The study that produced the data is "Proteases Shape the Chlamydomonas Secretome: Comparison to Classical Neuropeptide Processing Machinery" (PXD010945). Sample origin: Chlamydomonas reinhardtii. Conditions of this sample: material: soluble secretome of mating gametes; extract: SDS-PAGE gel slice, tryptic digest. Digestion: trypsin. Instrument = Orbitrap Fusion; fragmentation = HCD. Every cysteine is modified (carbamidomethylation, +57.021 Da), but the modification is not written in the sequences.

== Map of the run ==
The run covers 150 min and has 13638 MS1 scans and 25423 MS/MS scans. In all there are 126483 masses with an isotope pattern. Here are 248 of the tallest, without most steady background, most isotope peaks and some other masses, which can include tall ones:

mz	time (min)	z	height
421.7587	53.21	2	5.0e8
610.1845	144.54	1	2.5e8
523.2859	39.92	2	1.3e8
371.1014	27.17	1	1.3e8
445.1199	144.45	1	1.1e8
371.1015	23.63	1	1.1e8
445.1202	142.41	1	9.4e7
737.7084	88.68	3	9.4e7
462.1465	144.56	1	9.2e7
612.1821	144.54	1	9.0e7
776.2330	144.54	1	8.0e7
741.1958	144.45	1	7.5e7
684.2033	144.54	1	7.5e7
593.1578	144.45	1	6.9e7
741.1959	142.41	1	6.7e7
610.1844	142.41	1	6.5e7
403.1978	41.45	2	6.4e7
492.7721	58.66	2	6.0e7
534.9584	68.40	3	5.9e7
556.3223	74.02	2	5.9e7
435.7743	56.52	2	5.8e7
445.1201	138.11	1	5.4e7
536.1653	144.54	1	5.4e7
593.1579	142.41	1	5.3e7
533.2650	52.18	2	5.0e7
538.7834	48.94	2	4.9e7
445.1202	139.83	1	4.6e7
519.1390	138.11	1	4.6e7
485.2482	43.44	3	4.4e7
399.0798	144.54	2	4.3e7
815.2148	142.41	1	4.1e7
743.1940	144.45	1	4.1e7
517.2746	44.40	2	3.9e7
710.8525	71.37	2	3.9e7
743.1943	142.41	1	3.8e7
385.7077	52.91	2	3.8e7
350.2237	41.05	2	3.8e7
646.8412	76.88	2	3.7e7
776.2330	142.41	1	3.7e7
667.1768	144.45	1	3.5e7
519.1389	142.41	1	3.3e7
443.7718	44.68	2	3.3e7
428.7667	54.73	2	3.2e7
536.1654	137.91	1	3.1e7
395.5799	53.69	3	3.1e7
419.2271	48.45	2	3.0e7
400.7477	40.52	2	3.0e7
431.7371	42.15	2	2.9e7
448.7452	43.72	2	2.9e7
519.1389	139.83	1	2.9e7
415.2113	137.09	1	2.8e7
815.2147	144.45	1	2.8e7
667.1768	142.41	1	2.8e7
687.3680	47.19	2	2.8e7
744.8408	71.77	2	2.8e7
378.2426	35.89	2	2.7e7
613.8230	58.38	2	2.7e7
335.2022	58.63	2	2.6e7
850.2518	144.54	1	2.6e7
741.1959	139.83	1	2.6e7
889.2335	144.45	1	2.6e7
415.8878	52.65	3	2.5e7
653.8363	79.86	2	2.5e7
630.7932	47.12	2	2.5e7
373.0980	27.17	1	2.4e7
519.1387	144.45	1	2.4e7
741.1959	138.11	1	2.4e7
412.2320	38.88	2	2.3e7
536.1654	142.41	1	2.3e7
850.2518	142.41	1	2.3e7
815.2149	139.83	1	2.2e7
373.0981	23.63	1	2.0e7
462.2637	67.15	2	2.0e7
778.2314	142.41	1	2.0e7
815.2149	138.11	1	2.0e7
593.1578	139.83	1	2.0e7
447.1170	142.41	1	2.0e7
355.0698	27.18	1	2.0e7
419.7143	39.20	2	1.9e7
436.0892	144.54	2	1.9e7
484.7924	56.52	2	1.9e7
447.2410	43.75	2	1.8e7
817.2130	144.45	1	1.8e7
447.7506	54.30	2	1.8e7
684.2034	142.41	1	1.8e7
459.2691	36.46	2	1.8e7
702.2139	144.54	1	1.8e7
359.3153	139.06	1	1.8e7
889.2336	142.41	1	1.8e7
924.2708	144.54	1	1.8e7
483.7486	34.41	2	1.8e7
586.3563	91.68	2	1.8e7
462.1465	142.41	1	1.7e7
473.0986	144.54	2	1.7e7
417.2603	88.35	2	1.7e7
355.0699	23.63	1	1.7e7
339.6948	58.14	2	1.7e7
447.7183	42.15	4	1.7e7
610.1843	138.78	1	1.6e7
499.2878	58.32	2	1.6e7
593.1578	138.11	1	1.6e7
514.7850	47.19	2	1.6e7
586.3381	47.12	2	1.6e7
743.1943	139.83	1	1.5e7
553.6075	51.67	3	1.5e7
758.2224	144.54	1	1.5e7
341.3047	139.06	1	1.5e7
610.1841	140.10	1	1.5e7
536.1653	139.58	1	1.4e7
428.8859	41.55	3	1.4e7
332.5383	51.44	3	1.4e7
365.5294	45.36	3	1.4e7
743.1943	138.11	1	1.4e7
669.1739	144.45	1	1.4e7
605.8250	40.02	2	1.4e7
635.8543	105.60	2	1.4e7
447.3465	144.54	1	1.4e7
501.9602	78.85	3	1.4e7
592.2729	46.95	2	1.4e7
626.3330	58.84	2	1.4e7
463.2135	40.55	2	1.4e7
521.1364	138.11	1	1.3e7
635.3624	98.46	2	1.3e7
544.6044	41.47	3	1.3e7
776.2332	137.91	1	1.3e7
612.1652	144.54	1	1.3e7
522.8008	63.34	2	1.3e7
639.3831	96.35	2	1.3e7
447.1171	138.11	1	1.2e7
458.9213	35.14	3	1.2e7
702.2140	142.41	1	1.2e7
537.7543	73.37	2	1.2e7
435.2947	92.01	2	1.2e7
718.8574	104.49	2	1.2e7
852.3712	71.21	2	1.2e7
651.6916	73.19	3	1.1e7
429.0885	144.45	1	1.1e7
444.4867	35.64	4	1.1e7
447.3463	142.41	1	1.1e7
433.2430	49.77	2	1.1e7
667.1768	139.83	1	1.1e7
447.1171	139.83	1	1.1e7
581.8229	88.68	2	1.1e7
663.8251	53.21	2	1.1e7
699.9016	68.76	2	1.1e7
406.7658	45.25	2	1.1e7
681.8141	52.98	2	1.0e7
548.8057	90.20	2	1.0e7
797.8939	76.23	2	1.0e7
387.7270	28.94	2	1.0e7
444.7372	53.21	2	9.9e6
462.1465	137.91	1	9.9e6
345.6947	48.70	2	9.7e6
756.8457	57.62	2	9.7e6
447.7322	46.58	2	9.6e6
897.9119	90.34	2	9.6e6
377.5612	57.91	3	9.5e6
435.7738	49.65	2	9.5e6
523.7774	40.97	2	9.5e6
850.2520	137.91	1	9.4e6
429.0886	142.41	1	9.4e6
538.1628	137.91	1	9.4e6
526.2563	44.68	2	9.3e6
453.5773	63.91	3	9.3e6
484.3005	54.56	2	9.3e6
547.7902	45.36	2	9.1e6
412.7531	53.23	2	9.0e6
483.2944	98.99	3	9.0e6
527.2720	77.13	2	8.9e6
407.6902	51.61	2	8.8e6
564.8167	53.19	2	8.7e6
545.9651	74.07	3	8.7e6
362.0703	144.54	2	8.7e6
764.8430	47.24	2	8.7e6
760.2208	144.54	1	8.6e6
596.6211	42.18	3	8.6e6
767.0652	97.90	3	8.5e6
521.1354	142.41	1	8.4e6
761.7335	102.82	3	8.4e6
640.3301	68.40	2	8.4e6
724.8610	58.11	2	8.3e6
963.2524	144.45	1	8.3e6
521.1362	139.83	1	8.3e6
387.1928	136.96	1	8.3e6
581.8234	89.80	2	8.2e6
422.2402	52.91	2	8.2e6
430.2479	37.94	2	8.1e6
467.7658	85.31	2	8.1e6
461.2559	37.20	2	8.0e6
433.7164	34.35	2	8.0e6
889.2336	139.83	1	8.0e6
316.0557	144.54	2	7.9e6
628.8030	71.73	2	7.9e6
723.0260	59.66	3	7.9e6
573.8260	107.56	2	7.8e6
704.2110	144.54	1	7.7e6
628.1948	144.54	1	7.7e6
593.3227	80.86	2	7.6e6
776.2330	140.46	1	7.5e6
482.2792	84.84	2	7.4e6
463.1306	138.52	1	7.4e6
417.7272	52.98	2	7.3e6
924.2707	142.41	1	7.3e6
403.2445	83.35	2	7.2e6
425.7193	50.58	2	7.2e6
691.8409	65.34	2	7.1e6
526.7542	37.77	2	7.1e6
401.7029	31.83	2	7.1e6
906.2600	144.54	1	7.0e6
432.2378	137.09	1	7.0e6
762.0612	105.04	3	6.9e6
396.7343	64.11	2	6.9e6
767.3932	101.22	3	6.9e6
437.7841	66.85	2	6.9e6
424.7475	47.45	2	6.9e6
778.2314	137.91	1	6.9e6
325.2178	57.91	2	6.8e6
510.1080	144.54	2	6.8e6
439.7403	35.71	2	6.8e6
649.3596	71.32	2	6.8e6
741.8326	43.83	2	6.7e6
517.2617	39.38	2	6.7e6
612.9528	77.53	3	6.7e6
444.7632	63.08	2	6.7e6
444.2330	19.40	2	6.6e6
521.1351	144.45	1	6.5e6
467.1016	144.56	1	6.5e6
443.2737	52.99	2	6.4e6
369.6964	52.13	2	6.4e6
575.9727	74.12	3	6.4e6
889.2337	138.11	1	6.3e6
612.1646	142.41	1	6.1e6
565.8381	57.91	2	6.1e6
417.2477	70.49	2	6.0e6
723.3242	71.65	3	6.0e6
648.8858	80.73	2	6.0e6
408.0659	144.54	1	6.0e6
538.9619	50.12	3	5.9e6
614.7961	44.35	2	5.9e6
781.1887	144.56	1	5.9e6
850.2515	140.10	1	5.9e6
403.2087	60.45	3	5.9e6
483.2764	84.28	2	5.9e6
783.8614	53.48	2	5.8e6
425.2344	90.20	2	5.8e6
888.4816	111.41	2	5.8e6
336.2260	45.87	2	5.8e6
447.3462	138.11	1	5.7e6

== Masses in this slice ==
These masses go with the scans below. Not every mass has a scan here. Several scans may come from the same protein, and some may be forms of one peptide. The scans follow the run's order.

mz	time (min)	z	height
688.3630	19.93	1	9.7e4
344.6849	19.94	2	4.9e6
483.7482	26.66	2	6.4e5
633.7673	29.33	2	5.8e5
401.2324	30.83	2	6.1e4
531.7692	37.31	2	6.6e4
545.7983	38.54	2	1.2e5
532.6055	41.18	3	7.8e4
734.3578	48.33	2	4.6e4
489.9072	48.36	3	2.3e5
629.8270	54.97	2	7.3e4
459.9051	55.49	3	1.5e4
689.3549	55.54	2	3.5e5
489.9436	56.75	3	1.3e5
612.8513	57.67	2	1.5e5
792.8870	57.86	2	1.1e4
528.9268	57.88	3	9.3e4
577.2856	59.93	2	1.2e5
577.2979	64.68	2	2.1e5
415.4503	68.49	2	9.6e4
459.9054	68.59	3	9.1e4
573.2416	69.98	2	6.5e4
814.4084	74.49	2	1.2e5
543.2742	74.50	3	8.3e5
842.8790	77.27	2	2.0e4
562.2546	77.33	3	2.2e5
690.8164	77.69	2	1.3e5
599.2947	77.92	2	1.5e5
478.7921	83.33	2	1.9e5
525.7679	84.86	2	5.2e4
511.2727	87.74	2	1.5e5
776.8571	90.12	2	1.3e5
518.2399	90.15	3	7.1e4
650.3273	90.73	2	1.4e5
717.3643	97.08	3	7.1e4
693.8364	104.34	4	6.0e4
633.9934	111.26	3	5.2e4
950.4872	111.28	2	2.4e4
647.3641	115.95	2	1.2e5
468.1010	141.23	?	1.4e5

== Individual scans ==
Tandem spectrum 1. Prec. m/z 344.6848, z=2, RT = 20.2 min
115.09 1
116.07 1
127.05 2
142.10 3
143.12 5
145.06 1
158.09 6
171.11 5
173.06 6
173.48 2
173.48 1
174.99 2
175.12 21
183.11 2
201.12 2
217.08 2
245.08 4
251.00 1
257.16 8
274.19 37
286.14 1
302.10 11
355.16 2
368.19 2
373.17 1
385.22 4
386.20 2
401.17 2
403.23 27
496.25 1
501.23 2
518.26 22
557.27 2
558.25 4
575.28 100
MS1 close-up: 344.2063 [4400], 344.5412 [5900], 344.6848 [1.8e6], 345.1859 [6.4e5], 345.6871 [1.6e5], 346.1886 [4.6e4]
Possible peptides:
  LGDANAK [high]
Protein: TOG domain-containing protein (CHLRE_06g278219v5, A0A2K3DP87)
Fragment ions: y4 at 403.23, y5 at 518.26, y6 at 575.28, b2 at 171.11, b3 at 286.14, y2-NH3 at 201.12, y4-H2O at 385.22, y4-NH3 at 386.20, y5-NH3 at 501.23, y6-H2O at 557.27, y6-NH3 at 558.25, a2 at 143.12, internal GD-CO at 145.06, internal GD at 173.06

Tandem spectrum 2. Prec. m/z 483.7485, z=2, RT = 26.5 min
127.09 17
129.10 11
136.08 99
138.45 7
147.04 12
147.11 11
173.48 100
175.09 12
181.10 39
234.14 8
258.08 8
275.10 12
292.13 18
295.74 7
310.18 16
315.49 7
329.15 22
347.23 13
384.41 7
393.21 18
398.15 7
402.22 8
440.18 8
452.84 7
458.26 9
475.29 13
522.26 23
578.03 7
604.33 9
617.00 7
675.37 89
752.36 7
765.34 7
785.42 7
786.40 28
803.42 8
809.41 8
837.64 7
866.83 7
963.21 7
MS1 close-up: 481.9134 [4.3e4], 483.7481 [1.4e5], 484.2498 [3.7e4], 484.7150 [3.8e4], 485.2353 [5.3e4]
Possible peptides:
  YQAEQLSK [very high]
Protein: Dienelactone hydrolase domain-containing protein (CHLRE_06g294000v5, A0A2K3DQG5)
Fragment ions: y1 at 147.11, y2 at 234.14, y3 at 347.23, y4 at 475.29, y5 at 604.33, y6 at 675.37, y7 at 803.42, y7++ at 402.22, b2 at 292.13, y1-H2O at 129.10, y4-NH3 at 458.26, y7-H2O at 785.42, y7-NH3 at 786.40, y7-H2O++ at 393.21, b2-NH3 at 275.10, internal QAE at 329.15, immonium Y at 136.08

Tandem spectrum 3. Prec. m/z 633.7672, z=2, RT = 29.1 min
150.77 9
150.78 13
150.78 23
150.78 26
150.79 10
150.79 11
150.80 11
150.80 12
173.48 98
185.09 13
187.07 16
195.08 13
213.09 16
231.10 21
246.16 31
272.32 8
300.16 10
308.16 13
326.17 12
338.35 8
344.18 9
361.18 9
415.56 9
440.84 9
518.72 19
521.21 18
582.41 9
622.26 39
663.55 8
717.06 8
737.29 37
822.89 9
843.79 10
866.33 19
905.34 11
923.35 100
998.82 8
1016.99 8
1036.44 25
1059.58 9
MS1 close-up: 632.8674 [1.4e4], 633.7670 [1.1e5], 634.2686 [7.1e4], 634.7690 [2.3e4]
Possible peptides:
  ETLGEDTCDAR [very high]
Protein: Phosphoglycerate mutase (CHLRE_06g293150v5, A0A2K3DQE1)
Fragment ions: y2 at 246.16, y3 at 361.18, y4 at 521.21, y5 at 622.26, y6 at 737.29, y7 at 866.33, y8 at 923.35, y9 at 1036.44, y9++ at 518.72, b2 at 231.10, b3 at 344.18, y8-H2O at 905.34, b2-H2O at 213.09, b3-H2O at 326.17, internal GE at 187.07, internal LGE at 300.16

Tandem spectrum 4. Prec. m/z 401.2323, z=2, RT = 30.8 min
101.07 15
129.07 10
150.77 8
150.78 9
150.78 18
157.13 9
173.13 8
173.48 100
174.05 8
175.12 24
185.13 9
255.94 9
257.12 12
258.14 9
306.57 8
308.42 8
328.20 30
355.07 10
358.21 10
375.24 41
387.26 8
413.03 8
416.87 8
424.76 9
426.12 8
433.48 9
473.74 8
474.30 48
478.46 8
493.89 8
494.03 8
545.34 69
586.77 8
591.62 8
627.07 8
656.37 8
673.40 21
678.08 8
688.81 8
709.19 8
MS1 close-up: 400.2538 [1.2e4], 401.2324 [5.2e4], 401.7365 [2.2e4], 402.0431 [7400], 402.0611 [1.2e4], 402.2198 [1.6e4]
Possible peptides:
  GAQAVSLR [very high]
Protein: Carboxypeptidase (CHLRE_17g746597v5, A0A2K3CS44)
Fragment ions: y1 at 175.12, y3 at 375.24, y4 at 474.30, y5 at 545.34, y6 at 673.40, b2 at 129.07, b3 at 257.12, y3-NH3 at 358.21, y6-NH3 at 656.37, y6-H2O++ at 328.20, a2 at 101.07, internal AVS at 258.14

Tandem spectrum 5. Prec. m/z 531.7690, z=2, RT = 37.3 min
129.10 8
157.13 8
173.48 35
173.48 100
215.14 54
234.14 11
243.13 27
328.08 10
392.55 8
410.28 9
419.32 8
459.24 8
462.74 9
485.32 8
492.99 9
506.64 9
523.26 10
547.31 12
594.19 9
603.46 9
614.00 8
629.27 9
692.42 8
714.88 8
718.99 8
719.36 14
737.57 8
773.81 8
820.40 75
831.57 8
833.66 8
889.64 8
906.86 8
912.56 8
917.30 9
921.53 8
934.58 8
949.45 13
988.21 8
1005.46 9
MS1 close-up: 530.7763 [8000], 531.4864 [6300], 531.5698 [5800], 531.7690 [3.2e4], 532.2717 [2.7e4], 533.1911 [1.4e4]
Possible peptides:
  LETGDLAESK [very high]
Protein: Uncharacterized protein (CHLRE_17g734516v5, A8IW48)
Fragment ions: y2 at 234.14, y5 at 547.31, y7 at 719.36, y8 at 820.40, y9 at 949.45, b2 at 243.13, y1-H2O at 129.10, a2 at 215.14

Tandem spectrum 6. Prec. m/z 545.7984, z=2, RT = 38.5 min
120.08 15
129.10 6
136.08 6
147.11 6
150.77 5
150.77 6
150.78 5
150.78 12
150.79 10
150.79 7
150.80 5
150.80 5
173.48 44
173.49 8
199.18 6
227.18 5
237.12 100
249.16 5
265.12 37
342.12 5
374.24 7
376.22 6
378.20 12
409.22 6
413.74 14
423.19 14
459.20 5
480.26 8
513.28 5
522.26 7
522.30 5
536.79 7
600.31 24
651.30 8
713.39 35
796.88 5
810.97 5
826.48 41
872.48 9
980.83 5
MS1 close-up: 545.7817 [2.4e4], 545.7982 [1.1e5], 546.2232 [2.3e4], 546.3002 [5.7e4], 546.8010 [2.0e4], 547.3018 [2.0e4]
Possible peptides:
  TYLLSHAASK [very high]
Protein: Inosine triphosphate pyrophosphatase (CHLRE_02g095089v5, A8JEL2)
Fragment ions: y1 at 147.11, y4 at 376.22, y5 at 513.28, y6 at 600.31, y7 at 713.39, y8 at 826.48, y8++ at 413.74, b2 at 265.12, b3 at 378.20, y1-H2O at 129.10, a2 at 237.12, precursor-H2O++ at 536.79, internal LL-CO at 199.18, internal LL at 227.18, internal LSHA at 409.22, immonium Y at 136.08

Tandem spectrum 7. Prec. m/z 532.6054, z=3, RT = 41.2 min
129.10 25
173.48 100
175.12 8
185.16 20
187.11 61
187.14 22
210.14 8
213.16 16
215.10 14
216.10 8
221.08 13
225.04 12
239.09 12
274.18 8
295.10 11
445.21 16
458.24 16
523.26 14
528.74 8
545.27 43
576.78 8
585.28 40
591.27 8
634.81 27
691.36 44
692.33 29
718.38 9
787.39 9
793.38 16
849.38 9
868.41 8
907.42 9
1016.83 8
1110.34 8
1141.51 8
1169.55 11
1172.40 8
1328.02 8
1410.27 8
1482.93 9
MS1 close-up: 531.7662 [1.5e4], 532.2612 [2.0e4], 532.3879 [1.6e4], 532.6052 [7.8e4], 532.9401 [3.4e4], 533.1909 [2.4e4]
Possible peptides:
  DVIVIDNAHDDGGKK [high]
Protein: Ras-related protein YPTC6 (YPTC6, Q39572)
Fragment ions: y10++ at 528.74, y11 at 1169.55, y11++ at 585.28, y12++ at 634.81, y13++ at 691.36, b2 at 215.10, y1-H2O at 129.10, a2 at 187.11
Another precursor seems to contribute: GVNTFSPEGR (2+, m/z 532.26): y1 at 175.12, y4 at 458.24, y5 at 545.27, y6 at 692.33, y7 at 793.38, y8 at 907.42

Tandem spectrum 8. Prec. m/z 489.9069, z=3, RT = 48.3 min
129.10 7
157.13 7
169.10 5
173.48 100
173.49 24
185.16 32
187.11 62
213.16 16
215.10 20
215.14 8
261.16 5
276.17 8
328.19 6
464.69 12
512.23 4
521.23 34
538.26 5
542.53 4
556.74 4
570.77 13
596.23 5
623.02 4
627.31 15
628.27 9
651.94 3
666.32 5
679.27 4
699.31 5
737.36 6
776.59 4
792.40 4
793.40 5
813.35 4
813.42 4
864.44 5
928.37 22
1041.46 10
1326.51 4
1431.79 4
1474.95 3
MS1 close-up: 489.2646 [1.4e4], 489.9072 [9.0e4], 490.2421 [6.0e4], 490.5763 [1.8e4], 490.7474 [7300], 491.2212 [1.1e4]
Compared with scan 7, this peptide measures about 128.10 Da lighter. The peaks in common include scan 7's b2. Shifted by that mass, divided by the ion's charge: scan 7's y10++ to 464.69 (y9++ here), y11 to 1041.46 (y10 here), y11++ to 521.23 (y10++ here), y12++ to 570.77 (y11++ here), y13++ to 627.31 (y12++ here).
Possible peptides:
  DVIVIDNAHDDGGK [very high]
Protein: Ras-related protein YPTC6 (YPTC6, Q39572)
Fragment ions: y3 at 261.16, y6 at 628.27, y7 at 699.31, y8 at 813.35, y9 at 928.37, y9++ at 464.69, y10 at 1041.46, y10++ at 521.23, y11++ at 570.77, y12++ at 627.31, b2 at 215.10, b3 at 328.19, y1-H2O at 129.10, y10-H2O++ at 512.23, a2 at 187.11, internal VI-CO at 185.16, internal VI at 213.16

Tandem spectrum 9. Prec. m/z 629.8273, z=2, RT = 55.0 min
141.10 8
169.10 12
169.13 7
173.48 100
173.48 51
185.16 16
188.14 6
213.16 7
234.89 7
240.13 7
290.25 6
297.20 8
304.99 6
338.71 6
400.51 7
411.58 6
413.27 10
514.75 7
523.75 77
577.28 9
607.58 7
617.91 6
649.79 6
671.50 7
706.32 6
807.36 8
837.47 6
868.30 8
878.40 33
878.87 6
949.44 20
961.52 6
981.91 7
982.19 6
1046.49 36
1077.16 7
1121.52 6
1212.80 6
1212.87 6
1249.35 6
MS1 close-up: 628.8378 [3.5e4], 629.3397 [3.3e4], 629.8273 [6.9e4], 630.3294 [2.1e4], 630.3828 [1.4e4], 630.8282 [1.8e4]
Possible peptides:
  LVPAATEEICR [very high]
Protein: Cytochrome P450 (CHLRE_01g007950v5, A0A2K3E587)
Fragment ions: y4 at 577.28, y5 at 706.32, y6 at 807.36, y7 at 878.40, y8 at 949.44, y9 at 1046.49, y9++ at 523.75, b2 at 213.16, y9-H2O++ at 514.75, a2 at 185.16, internal PAA at 240.13

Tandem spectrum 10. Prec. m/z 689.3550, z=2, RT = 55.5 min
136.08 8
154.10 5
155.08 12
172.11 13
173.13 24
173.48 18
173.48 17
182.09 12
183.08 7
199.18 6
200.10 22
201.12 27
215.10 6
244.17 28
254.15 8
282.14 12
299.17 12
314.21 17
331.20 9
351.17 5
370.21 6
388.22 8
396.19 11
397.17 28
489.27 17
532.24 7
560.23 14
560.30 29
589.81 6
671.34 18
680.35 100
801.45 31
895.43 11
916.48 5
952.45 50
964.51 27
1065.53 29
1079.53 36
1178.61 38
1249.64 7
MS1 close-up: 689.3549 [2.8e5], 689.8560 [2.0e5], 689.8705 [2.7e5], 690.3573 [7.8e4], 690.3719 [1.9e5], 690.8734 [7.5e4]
Possible peptides:
  QAVDYLQATGSPK [very high]
Protein: Dienelactone hydrolase domain-containing protein (CHLRE_06g294000v5, A0A2K3DQG5)
Fragment ions: y2 at 244.17, y3 at 331.20, y4 at 388.22, y5 at 489.27, y6 at 560.30, y8 at 801.45, y9 at 964.51, y10 at 1079.53, y11 at 1178.61, y11++ at 589.81, y12 at 1249.64, b2 at 200.10, b3 at 299.17, y4-H2O at 370.21, y7-NH3 at 671.34, b2-H2O at 182.09, b2-NH3 at 183.08, b3-NH3 at 282.14, b4-H2O at 396.19, b4-NH3 at 397.17, b5-NH3 at 560.23, a2 at 172.11, precursor-H2O++ at 680.35, internal VD at 215.10, immonium Y at 136.08
Another precursor seems to contribute: TVILGGGNASGYAAK (2+, m/z 689.87): b2 at 201.12, b3 at 314.21, y10 at 895.43, y11 at 952.45, y12 at 1065.53

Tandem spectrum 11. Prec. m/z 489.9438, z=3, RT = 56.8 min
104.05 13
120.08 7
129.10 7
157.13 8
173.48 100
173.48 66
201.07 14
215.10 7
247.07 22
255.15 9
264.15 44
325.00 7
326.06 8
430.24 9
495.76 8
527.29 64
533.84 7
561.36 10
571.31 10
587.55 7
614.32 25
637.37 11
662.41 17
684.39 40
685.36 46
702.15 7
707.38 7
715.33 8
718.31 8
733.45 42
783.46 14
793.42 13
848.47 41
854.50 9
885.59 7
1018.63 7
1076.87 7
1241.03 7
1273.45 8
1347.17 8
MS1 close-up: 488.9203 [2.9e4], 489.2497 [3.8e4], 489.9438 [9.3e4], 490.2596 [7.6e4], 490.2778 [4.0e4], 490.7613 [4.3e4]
Possible peptides:
  DKVVEIVASPSAPR [high]
Protein: NAD(P)-binding domain-containing protein (CHLRE_11g467755v5, A0A2K3D7X2)
Fragment ions: y4 at 430.24, y5 at 527.29, y5++ at 264.15, y6 at 614.32, y7 at 685.36, b5 at 571.31, b6 at 684.39, b7 at 783.46, b8 at 854.50, y2-NH3 at 255.15
Another precursor seems to contribute: MDATLSTLK (2+, m/z 490.26): b2 at 247.07, y5 at 561.36, y6 at 662.41, y7 at 733.45, y8 at 848.47

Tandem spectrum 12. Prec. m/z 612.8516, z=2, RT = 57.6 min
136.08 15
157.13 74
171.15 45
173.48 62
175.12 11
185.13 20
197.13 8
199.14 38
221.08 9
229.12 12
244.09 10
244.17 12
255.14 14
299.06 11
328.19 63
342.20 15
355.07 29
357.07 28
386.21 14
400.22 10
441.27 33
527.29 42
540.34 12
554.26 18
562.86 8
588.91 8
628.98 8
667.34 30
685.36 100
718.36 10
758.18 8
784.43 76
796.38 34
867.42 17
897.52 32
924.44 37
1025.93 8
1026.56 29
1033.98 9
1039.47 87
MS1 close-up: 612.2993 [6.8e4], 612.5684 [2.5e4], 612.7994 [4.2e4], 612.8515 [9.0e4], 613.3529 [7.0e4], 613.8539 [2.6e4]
Relative to scan 11, this peptide measures about 243.12 Da lighter. Recurring here: scan 11's y5 and y7. Moved by the same mass: that scan's b5 to 328.19 (b3 here), b6 to 441.27 (b4 here), b7 to 540.34 (b5 here).
Possible peptides:
  VVEIVASPSAPR [very high]
Protein: NAD(P)-binding domain-containing protein (CHLRE_11g467755v5, A0A2K3D7X2)
Fragment ions: y1 at 175.12, y5 at 527.29, y7 at 685.36, y8 at 784.43, y9 at 897.52, y10 at 1026.56, b2 at 199.14, b3 at 328.19, b4 at 441.27, b5 at 540.34, y2-NH3 at 255.14, a2 at 171.15, internal VE at 229.12, internal VEI at 342.20
Another precursor seems to contribute: ALDGAELEYSR (2+, m/z 612.30): b2 at 185.13, y4 at 554.26, y5 at 667.34, y6 at 796.38, y7 at 867.42, y8 at 924.44, y9 at 1039.47

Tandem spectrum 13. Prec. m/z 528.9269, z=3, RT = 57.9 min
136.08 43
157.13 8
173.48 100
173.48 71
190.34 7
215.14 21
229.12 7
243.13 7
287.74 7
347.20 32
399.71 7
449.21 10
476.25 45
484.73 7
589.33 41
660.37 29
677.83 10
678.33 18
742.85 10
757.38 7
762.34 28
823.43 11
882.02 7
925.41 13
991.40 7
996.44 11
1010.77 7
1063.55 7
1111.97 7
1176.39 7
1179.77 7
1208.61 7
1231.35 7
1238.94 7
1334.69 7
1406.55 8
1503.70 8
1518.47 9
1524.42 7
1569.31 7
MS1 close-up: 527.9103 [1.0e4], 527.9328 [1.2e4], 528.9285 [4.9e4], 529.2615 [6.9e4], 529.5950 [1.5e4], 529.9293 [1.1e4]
Possible peptides:
  DKFAGGGEYALETAR [high]
Protein: Maf-like protein (CHLRE_05g243451v5, A0A2K3DSC0)
Fragment ions: y3 at 347.20, y4 at 476.25, y5 at 589.33, y6 at 660.37, y7 at 823.43, b8 at 762.34, b9 at 925.41, b10 at 996.44, immonium Y at 136.08

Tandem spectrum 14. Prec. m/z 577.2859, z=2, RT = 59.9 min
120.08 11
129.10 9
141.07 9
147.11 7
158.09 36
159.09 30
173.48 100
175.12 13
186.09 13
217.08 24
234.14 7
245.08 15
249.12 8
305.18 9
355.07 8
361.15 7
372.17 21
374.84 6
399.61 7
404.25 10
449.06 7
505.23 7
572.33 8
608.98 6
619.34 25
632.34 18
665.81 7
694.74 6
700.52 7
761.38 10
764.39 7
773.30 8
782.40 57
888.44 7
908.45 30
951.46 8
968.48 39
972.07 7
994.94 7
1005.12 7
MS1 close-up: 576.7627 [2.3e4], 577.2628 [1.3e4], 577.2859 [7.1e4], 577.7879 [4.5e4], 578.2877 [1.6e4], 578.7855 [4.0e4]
Possible peptides:
  NAWYNTVASK [very high]
Protein: Alpha-amylase (CHLRE_08g385500v5, A0A2K3DID5)
Fragment ions: y1 at 147.11, y2 at 234.14, y3 at 305.18, y4 at 404.25, y6 at 619.34, y7 at 782.40, y8 at 968.48, b2 at 186.09, b3 at 372.17, y1-H2O at 129.10, y7-H2O at 764.39, y8-NH3 at 951.46, a2 at 158.09, immonium W at 159.09

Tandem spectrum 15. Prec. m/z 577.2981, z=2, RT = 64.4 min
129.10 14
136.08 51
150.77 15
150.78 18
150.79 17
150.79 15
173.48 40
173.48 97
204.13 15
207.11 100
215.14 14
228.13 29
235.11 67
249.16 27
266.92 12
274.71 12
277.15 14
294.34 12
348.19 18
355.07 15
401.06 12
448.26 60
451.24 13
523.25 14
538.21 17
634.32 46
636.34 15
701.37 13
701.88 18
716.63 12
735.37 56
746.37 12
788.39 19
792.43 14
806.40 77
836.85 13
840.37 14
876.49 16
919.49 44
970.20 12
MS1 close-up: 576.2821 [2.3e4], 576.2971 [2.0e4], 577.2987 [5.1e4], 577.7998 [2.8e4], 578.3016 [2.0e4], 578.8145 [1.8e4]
Possible peptides:
  AYIATGEPFGK [very high]
Protein: Maf-like protein (CHLRE_05g243451v5, A0A2K3DSC0)
Fragment ions: y2 at 204.13, y4 at 448.26, y6 at 634.32, y7 at 735.37, y8 at 806.40, y9 at 919.49, b2 at 235.11, b3 at 348.19, y1-H2O at 129.10, y8-H2O at 788.39, y9-H2O++ at 451.24, a2 at 207.11, internal YI-CO at 249.16, internal YI at 277.15, immonium Y at 136.08

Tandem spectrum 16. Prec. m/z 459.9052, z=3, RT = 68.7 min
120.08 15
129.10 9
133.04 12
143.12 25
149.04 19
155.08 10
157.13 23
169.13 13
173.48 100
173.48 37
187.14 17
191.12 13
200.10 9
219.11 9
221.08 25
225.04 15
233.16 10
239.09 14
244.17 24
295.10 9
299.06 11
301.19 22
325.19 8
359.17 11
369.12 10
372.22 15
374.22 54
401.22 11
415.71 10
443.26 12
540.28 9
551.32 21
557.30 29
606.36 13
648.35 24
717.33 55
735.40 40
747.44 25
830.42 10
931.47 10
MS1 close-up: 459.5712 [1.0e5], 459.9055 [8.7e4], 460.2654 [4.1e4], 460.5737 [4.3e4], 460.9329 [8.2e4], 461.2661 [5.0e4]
Possible peptides:
  GAAFVTICNAAGPK selected as M+1 [high]
Protein: Chloroplast triosephosphate isomerase (TIM, Q5S7Y5)
Fragment ions: y2 at 244.17, y3 at 301.19, y4 at 372.22, y5 at 443.26, y6 at 557.30, y7 at 717.33, y7++ at 359.17, y8 at 830.42, y8++ at 415.71, y9 at 931.47, b3 at 200.10, y1-H2O at 129.10, y6-NH3 at 540.28, immonium F at 120.08, immonium C(cam) at 133.04

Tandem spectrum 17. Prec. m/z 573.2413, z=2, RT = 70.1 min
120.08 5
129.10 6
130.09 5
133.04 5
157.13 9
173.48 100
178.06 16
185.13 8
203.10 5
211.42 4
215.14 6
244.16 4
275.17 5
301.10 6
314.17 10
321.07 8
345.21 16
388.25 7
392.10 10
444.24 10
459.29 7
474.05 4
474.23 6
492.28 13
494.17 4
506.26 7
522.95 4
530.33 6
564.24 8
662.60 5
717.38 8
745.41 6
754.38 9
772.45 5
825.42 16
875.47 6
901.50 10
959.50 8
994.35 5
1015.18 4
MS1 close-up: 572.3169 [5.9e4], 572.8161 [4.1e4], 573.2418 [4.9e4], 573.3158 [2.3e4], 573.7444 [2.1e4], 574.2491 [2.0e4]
Possible peptides:
  CCAFDFPTK [very high]
Protein: Alpha-amylase (CHLRE_08g385500v5, A0A2K3DID5)
Fragment ions: y3 at 345.21, y4 at 492.28, y6 at 754.38, y7 at 825.42, b2 at 321.07, b3 at 392.10, y1-H2O at 129.10, y1-NH3 at 130.09, a1 at 133.04, precursor-H2O++ at 564.24, internal CAFD at 494.17, immonium F at 120.08
Another precursor seems to contribute: LAELEEALQK (2+, m/z 572.32): b2 at 185.13, y2 at 275.17, b3 at 314.17, y3 at 388.25, y4 at 459.29, y6 at 717.38, y8 at 959.50

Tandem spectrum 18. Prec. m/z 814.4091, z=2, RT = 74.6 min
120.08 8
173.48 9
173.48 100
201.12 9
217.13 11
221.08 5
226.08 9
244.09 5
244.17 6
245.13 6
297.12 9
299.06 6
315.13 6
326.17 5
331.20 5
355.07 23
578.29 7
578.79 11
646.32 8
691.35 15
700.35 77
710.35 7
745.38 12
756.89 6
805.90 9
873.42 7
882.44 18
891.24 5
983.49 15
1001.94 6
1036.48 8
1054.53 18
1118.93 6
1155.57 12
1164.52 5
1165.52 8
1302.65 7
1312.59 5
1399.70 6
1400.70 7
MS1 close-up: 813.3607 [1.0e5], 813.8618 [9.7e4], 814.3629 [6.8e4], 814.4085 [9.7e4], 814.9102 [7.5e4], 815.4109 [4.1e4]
Possible peptides:
  DLPFTATHVEENVR [very high]
Protein: Phosphoglycerate mutase (CHLRE_06g293150v5, A0A2K3DQE1)
Fragment ions: y5 at 646.32, y6 at 745.38, y7 at 882.44, y8 at 983.49, y9 at 1054.53, y10 at 1155.57, y10++ at 578.29, y11 at 1302.65, y12 at 1399.70, y12++ at 700.35, y13++ at 756.89, b3 at 326.17, y12-H2O++ at 691.35, a2 at 201.12, precursor-NH3++ at 805.90, internal PF-CO at 217.13, internal EN-H2O at 226.08, internal EN at 244.09, internal PF at 245.13, immonium F at 120.08, y12 13C at 1400.70

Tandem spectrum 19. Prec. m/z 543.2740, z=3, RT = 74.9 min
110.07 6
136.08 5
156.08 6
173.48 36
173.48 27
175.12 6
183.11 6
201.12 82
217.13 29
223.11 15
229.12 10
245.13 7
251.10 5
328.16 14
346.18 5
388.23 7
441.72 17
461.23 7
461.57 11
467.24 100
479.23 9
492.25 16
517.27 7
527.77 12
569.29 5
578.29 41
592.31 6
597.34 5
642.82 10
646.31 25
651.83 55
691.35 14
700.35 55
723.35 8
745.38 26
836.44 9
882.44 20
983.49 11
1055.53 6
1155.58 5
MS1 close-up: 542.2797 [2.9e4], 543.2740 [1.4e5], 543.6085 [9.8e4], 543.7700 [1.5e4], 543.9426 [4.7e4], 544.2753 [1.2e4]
Same neutral mass as scan 18, at another charge and at about the same time. Shared peaks include scan 18's y5, y6, y7, y8, y10, y10++ and y12++.
Possible peptides:
  DLPFTATHVEENVR [very high]
Protein: Phosphoglycerate mutase (CHLRE_06g293150v5, A0A2K3DQE1)
Fragment ions: y1 at 175.12, y3 at 388.23, y4 at 517.27, y5 at 646.31, y6 at 745.38, y7 at 882.44, y7++ at 441.72, y8 at 983.49, y8++ at 492.25, y9++ at 527.77, y10 at 1155.58, y10++ at 578.29, y11++ at 651.83, y12++ at 700.35, y12+++ at 467.24, b2 at 229.12, y10-H2O++ at 569.29, y11-H2O++ at 642.82, y12-H2O++ at 691.35, a2 at 201.12, internal PF-CO at 217.13, internal PF at 245.13, internal PFT-H2O at 328.16, internal PFT at 346.18, immonium H at 110.07

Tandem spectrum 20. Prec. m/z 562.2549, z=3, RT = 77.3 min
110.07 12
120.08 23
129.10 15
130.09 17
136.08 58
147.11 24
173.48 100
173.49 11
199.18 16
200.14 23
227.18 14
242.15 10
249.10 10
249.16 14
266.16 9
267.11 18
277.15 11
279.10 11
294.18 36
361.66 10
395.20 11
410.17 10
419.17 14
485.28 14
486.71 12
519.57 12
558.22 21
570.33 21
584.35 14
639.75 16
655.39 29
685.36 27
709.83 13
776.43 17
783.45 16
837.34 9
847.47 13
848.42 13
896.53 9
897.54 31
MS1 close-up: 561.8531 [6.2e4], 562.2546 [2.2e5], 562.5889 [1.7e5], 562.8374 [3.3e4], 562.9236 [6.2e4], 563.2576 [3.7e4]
Possible peptides:
  (ac)-SHKPDDDYDYLFK [very high]
Protein: Ras-related protein YPTC6 (YPTC6, Q39572)
Fragment ions: y1 at 147.11, y2 at 294.18, y4 at 570.33, y5 at 685.36, y6 at 848.42, y11++ at 709.83, b2 at 267.11, b3 at 395.20, b6++ at 361.66, b7 at 837.34, b7++ at 419.17, b9++ at 558.22, b10++ at 639.75, y1-H2O at 129.10, y1-NH3 at 130.09, y2-NH3 at 277.15, b2-H2O at 249.10, b7-H2O++ at 410.17, internal HK at 266.16, internal DY at 279.10, immonium H at 110.07, immonium F at 120.08, immonium Y at 136.08
Another precursor seems to contribute: LLLQAVAPAAR (2+, m/z 561.85): b2 at 227.18, y5 at 485.28, y6 at 584.35, y7 at 655.39, y8 at 783.45, y9 at 896.53

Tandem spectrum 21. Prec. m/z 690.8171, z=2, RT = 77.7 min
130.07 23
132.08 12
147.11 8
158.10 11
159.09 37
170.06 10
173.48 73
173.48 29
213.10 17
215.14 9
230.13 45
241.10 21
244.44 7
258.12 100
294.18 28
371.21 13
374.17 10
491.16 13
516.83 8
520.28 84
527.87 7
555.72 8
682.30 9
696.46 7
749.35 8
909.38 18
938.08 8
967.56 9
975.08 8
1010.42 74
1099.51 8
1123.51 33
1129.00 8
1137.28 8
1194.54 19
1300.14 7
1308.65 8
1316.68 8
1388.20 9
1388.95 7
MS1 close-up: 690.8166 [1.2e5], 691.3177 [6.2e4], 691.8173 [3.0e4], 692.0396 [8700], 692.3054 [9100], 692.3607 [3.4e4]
Possible peptides:
  WAITCNDPEFK [very high]
Protein: Alpha-amylase (CHLRE_08g385500v5, A0A2K3DID5)
Fragment ions: y1 at 147.11, y2 at 294.18, y4 at 520.28, y6 at 749.35, y7 at 909.38, y8 at 1010.42, y9 at 1123.51, y10 at 1194.54, b2 at 258.12, b3 at 371.21, a2 at 230.13, precursor-NH3++ at 682.30, internal IT at 215.14, internal PEF at 374.17, internal TCND at 491.16, immonium W at 159.09

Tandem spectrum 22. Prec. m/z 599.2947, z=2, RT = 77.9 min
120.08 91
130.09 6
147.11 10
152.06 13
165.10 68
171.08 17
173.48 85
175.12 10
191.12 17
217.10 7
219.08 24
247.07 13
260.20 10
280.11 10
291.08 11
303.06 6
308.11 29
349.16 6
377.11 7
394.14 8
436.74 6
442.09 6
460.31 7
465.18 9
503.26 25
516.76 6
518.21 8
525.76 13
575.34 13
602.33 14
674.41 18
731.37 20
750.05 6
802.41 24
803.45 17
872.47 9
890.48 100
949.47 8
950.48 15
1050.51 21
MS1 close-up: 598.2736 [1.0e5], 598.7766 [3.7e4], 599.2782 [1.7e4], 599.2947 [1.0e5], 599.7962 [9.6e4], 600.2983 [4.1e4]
Possible peptides:
  FCSEVDSLIK [very high]
Protein: Maf-like protein (CHLRE_05g243451v5, A0A2K3DSC0)
Fragment ions: y1 at 147.11, y2 at 260.20, y4 at 460.31, y5 at 575.34, y6 at 674.41, y7 at 803.45, y8 at 890.48, y9 at 1050.51, y9++ at 525.76, b2 at 308.11, y1-NH3 at 130.09, y8-H2O at 872.47, y8-H2O++ at 436.74, y9-H2O++ at 516.76, a2 at 280.11, internal CSE at 377.11, immonium F at 120.08
Another precursor seems to contribute: DMFAEVGGVDR (2+, m/z 598.27): y1 at 175.12, b2 at 247.07, b3 at 394.14, b4 at 465.18, y5 at 503.26, y6 at 602.33, y7 at 731.37, y8 at 802.41, y9 at 949.47

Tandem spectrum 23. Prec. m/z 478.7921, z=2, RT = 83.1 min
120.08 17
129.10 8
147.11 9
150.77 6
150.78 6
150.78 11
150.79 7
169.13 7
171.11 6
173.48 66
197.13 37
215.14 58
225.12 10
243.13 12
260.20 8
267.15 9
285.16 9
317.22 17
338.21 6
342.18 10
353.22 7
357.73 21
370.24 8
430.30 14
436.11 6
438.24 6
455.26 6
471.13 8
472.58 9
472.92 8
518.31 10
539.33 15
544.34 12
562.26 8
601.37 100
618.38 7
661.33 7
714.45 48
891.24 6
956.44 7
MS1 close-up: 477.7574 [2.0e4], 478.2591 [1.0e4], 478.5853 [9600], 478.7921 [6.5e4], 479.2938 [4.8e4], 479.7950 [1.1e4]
Possible peptides:
  ELLGNIGLK [very high]
Protein: Maf-like protein (CHLRE_05g243451v5, A0A2K3DSC0)
Fragment ions: y1 at 147.11, y2 at 260.20, y3 at 317.22, y4 at 430.30, y5 at 544.34, y6 at 601.37, y7 at 714.45, y7++ at 357.73, b2 at 243.13, y1-H2O at 129.10, b2-H2O at 225.12, b3-H2O at 338.21, a2 at 215.14, internal LG at 171.11, internal LGN at 285.16, internal GNIG at 342.18

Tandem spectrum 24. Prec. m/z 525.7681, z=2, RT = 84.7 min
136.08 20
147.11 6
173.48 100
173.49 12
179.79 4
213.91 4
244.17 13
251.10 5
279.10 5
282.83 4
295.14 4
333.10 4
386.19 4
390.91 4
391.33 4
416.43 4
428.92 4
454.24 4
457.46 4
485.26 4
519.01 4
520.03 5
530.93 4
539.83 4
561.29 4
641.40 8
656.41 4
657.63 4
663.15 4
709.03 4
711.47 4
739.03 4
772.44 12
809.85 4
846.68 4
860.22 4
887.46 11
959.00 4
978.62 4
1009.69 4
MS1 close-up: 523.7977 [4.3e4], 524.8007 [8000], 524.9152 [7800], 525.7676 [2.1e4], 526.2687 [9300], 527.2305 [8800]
Possible peptides:
  YDMGNLLPK [very high]
Protein: Alpha-amylase (CHLRE_08g385500v5, A0A2K3DID5)
Fragment ions: y1 at 147.11, y2 at 244.17, y6 at 641.40, y7 at 772.44, y8 at 887.46, b2 at 279.10, a2 at 251.10, immonium Y at 136.08

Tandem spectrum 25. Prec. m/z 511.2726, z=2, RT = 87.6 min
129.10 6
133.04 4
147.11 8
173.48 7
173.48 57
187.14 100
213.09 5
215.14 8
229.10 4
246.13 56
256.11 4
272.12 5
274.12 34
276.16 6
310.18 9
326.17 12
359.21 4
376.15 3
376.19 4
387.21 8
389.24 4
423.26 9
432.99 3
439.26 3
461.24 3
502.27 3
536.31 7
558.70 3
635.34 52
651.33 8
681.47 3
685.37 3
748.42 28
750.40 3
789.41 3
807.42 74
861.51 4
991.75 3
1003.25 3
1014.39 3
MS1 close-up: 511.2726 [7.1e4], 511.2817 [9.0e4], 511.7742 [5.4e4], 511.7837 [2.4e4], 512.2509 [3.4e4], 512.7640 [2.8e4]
Possible peptides:
  CLIPDLYK [very high]
Protein: Dienelactone hydrolase domain-containing protein (CHLRE_06g294000v5, A0A2K3DQG5)
Fragment ions: y1 at 147.11, y2 at 310.18, y3 at 423.26, y5 at 635.34, y6 at 748.42, y7 at 861.51, b2 at 274.12, b3 at 387.21, y1-H2O at 129.10, b2-H2O at 256.11, a1 at 133.04, a2 at 246.13, a3 at 359.21, precursor-H2O++ at 502.27, internal IPD at 326.17, internal LIPD at 439.26
Another precursor seems to contribute: TIGVDFLEK (2+, m/z 511.28): b2 at 215.14, y2 at 276.16, y3 at 389.24, y4 at 536.31, y5 at 651.33, y6 at 750.40, y7 at 807.42

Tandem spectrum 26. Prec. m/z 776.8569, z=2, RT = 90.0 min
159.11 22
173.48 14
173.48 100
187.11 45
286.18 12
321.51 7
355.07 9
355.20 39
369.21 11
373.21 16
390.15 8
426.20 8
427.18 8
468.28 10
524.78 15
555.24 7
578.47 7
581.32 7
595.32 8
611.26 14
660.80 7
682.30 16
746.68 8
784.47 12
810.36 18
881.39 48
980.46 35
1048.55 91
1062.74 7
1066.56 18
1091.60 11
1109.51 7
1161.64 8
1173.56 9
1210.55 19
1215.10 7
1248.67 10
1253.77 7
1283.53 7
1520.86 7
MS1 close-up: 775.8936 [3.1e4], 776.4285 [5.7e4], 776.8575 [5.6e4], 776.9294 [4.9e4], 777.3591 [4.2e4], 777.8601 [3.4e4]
Possible peptides:
  DVQTEVAQAFCER [very high]
Protein: Ras-related protein YPTC6 (YPTC6, Q39572)
Fragment ions: y4 at 611.26, y5 at 682.30, y6 at 810.36, y7 at 881.39, y8 at 980.46, y9 at 1109.51, y10 at 1210.55, y11-H2O++ at 660.80, b4-H2O at 426.20, b4-NH3 at 427.18, b5-H2O at 555.24, a2 at 187.11

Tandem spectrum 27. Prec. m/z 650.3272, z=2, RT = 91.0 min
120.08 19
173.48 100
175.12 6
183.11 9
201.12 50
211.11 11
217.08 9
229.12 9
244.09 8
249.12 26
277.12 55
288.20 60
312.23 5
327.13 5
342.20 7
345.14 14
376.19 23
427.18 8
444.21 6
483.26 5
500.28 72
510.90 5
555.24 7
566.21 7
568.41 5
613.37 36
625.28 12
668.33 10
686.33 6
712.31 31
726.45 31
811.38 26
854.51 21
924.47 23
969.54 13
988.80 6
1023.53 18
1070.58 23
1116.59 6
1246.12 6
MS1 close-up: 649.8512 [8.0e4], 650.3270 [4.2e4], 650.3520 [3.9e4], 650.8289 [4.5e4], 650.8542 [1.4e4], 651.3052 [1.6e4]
Possible peptides:
  FEVLVSSFDEK [very high]
Protein: Maf-like protein (CHLRE_05g243451v5, A0A2K3DSC0)
Fragment ions: y5 at 625.28, y6 at 712.31, y7 at 811.38, y8 at 924.47, y9 at 1023.53, b2 at 277.12, b3 at 376.19, a2 at 249.12, internal VLV at 312.23, internal EVL at 342.20, immonium F at 120.08
Another precursor seems to contribute: EVTDQLLPDLR (2+, m/z 649.85): y1 at 175.12, b2 at 229.12, y2 at 288.20, y4 at 500.28, y5 at 613.37, b6 at 686.33, y6 at 726.45, y7 at 854.51, y8 at 969.54, y9 at 1070.58

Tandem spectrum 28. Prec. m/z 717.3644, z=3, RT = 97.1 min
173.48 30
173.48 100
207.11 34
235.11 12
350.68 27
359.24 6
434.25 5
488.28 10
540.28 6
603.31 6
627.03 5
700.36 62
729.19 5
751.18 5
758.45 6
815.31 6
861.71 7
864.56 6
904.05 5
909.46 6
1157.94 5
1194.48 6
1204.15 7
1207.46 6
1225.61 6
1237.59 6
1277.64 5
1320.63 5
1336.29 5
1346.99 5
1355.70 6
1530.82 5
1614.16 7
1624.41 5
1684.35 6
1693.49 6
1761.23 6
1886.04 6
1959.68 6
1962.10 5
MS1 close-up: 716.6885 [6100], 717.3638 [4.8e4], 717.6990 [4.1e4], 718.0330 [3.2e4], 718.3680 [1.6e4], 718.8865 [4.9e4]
Possible peptides:
  SFVTTTHVTFDTLPDEAIR [high]
Protein: Maf-like protein (CHLRE_05g243451v5, A0A2K3DSC0)
Fragment ions: y3 at 359.24, y4 at 488.28, y5 at 603.31, y6 at 700.36, y6++ at 350.68, y11 at 1277.64, b2 at 235.11, a2 at 207.11

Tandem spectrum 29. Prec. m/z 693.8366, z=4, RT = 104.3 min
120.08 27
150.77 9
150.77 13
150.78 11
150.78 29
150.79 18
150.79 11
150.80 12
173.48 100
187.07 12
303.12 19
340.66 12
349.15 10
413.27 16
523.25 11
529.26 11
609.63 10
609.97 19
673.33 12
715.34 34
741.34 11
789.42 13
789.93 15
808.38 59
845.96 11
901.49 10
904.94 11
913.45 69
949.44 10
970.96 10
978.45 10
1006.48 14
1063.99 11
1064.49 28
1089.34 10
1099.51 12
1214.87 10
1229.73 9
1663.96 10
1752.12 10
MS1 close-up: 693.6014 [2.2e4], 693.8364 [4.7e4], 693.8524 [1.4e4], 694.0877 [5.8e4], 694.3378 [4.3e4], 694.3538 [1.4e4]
Possible peptides:
  SGFGLLADADPLWTEDRETQGHQTK [high]
Protein: Phosphoglycerate mutase (CHLRE_06g293150v5, A0A2K3DQE1)
Fragment ions: y12++ at 715.34, y13++ at 808.38, y15++ at 913.45, y16++ at 970.96, y17++ at 1006.48, y18++ at 1063.99, y19++ at 1099.51, b4 at 349.15, y15-NH3++ at 904.94, immonium F at 120.08, y18++ 13C at 1064.49

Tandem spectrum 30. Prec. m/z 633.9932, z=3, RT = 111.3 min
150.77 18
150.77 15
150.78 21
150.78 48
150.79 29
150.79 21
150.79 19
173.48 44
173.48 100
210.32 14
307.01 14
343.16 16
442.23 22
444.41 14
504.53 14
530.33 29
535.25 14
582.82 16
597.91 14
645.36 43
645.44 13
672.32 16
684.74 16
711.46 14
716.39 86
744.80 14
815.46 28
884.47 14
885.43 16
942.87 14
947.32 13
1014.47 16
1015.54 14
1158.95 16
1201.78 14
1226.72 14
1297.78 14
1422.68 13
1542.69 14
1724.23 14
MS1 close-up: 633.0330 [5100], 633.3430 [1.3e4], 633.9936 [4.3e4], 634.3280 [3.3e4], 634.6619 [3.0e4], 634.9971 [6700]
Possible peptides:
  AAAEVASDVAEAVADAAVAAK [high]
Protein: Uncharacterized protein (CHLRE_14g632350v5, A0A2K3CYS9)
Fragment ions: y6 at 530.33, y7 at 645.36, y8 at 716.39, y9 at 815.46, y11 at 1015.54, b4 at 343.16, b5 at 442.23, b10 at 885.43, b11 at 1014.47

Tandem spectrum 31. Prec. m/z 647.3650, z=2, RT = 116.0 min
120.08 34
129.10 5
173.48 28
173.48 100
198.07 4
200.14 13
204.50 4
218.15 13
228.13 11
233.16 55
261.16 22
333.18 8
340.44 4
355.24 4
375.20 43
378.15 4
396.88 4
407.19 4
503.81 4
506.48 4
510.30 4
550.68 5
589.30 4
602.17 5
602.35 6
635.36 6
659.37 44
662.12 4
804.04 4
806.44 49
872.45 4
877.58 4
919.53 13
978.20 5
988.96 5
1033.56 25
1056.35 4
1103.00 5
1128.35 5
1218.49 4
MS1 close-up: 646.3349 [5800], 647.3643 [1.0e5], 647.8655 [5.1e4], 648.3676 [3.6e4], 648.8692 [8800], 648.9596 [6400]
Possible peptides:
  FLNLFGGVLDAK [very high]
Protein: NAD(P)-binding domain-containing protein (CHLRE_11g467755v5, A0A2K3D7X2)
Fragment ions: y2 at 218.15, y3 at 333.18, y6 at 602.35, y7 at 659.37, y8 at 806.44, y9 at 919.53, y10 at 1033.56, b2 at 261.16, b3 at 375.20, b5 at 635.36, y1-H2O at 129.10, y2-H2O at 200.14, a2 at 233.16, internal LN at 228.13, immonium F at 120.08

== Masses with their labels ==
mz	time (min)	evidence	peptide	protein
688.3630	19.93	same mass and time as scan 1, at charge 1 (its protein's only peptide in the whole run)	LGDANAK	TOG domain-containing protein (A0A2K3DP87) (rests on one peptide)
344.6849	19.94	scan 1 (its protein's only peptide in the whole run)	LGDANAK	TOG domain-containing protein (A0A2K3DP87) (rests on one peptide)
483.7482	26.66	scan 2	YQAEQLSK	Dienelactone hydrolase domain-containing protein (A0A2K3DQG5)
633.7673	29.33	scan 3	ETLGEDTCDAR	Phosphoglycerate mutase (A0A2K3DQE1)
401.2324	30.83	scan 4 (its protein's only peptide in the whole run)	GAQAVSLR	Carboxypeptidase (A0A2K3CS44) (rests on one peptide)
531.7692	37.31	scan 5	LETGDLAESK	Uncharacterized protein (A8IW48)
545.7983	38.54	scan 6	TYLLSHAASK	Inosine triphosphate pyrophosphatase (A8JEL2)
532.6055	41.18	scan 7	DVIVIDNAHDDGGKK	YPTC6
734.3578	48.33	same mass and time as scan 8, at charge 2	DVIVIDNAHDDGGK	YPTC6
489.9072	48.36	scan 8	DVIVIDNAHDDGGK	YPTC6
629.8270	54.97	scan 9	LVPAATEEICR	Cytochrome P450 (A0A2K3E587)
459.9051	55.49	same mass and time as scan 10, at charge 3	QAVDYLQATGSPK	Dienelactone hydrolase domain-containing protein (A0A2K3DQG5)
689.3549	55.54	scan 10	QAVDYLQATGSPK	Dienelactone hydrolase domain-containing protein (A0A2K3DQG5)
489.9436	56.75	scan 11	DKVVEIVASPSAPR	NAD(P)-binding domain-containing protein (A0A2K3D7X2)
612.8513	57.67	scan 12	VVEIVASPSAPR	NAD(P)-binding domain-containing protein (A0A2K3D7X2)
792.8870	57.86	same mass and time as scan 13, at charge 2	DKFAGGGEYALETAR	Maf-like protein (A0A2K3DSC0)
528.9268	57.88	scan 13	DKFAGGGEYALETAR	Maf-like protein (A0A2K3DSC0)
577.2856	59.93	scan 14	NAWYNTVASK	Alpha-amylase (A0A2K3DID5)
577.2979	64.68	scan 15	AYIATGEPFGK	Maf-like protein (A0A2K3DSC0)
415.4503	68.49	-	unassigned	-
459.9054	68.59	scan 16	GAAFVTICNAAGPK selected as M+1	TIM
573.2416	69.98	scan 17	CCAFDFPTK	Alpha-amylase (A0A2K3DID5)
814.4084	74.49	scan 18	DLPFTATHVEENVR	Phosphoglycerate mutase (A0A2K3DQE1)
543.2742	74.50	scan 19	DLPFTATHVEENVR	Phosphoglycerate mutase (A0A2K3DQE1)
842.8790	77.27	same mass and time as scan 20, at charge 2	(ac)-SHKPDDDYDYLFK	YPTC6
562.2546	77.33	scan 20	(ac)-SHKPDDDYDYLFK	YPTC6
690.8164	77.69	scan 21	WAITCNDPEFK	Alpha-amylase (A0A2K3DID5)
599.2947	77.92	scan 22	FCSEVDSLIK	Maf-like protein (A0A2K3DSC0)
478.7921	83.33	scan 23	ELLGNIGLK	Maf-like protein (A0A2K3DSC0)
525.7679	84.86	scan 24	YDMGNLLPK	Alpha-amylase (A0A2K3DID5)
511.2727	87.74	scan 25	CLIPDLYK	Dienelactone hydrolase domain-containing protein (A0A2K3DQG5)
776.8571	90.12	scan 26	DVQTEVAQAFCER	YPTC6
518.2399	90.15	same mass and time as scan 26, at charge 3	DVQTEVAQAFCER	YPTC6
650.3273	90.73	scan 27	FEVLVSSFDEK	Maf-like protein (A0A2K3DSC0)
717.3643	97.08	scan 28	SFVTTTHVTFDTLPDEAIR	Maf-like protein (A0A2K3DSC0)
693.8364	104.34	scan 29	SGFGLLADADPLWTEDRETQGHQTK	Phosphoglycerate mutase (A0A2K3DQE1)
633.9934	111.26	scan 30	AAAEVASDVAEAVADAAVAAK	Uncharacterized protein (A0A2K3CYS9)
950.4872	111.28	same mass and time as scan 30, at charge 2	AAAEVASDVAEAVADAAVAAK	Uncharacterized protein (A0A2K3CYS9)
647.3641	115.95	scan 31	FLNLFGGVLDAK	NAD(P)-binding domain-containing protein (A0A2K3D7X2)
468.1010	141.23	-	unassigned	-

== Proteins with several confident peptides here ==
- Scans 2, 10 and 25: 3 peptides of Dienelactone hydrolase domain-containing protein (CHLRE_06g294000v5, A0A2K3DQG5). These scans cover residues 41-48, 53-60 and 88-100 of its 232 residues.
- Scans 3, 18, 19 and 29: 3 peptides of Phosphoglycerate mutase (CHLRE_06g293150v5, A0A2K3DQE1). These scans cover residues 195-219 and 263-287 of its 350 residues.
- Scans 7, 8, 20 and 26: 4 peptides of Ras-related protein YPTC6 (YPTC6, Q39572). These scans cover residues 2-14, 134-146 and 196-210 of its 216 residues.
- Scans 11, 12 and 31: 3 peptides of NAD(P)-binding domain-containing protein (CHLRE_11g467755v5, A0A2K3D7X2). These scans cover residues 203-214 and 287-300 of its 310 residues.
- Scans 13, 15, 22, 23, 27 and 28: 6 peptides of Maf-like protein (CHLRE_05g243451v5, A0A2K3DSC0). These scans cover residues 25-44, 48-62, 140-169 and 201-210 of its 216 residues.
- Scans 14, 17, 21 and 24: 4 peptides of Alpha-amylase (CHLRE_08g385500v5, A0A2K3DID5). These scans cover residues 13-22, 118-128, 236-244 and 376-384 of its 405 residues.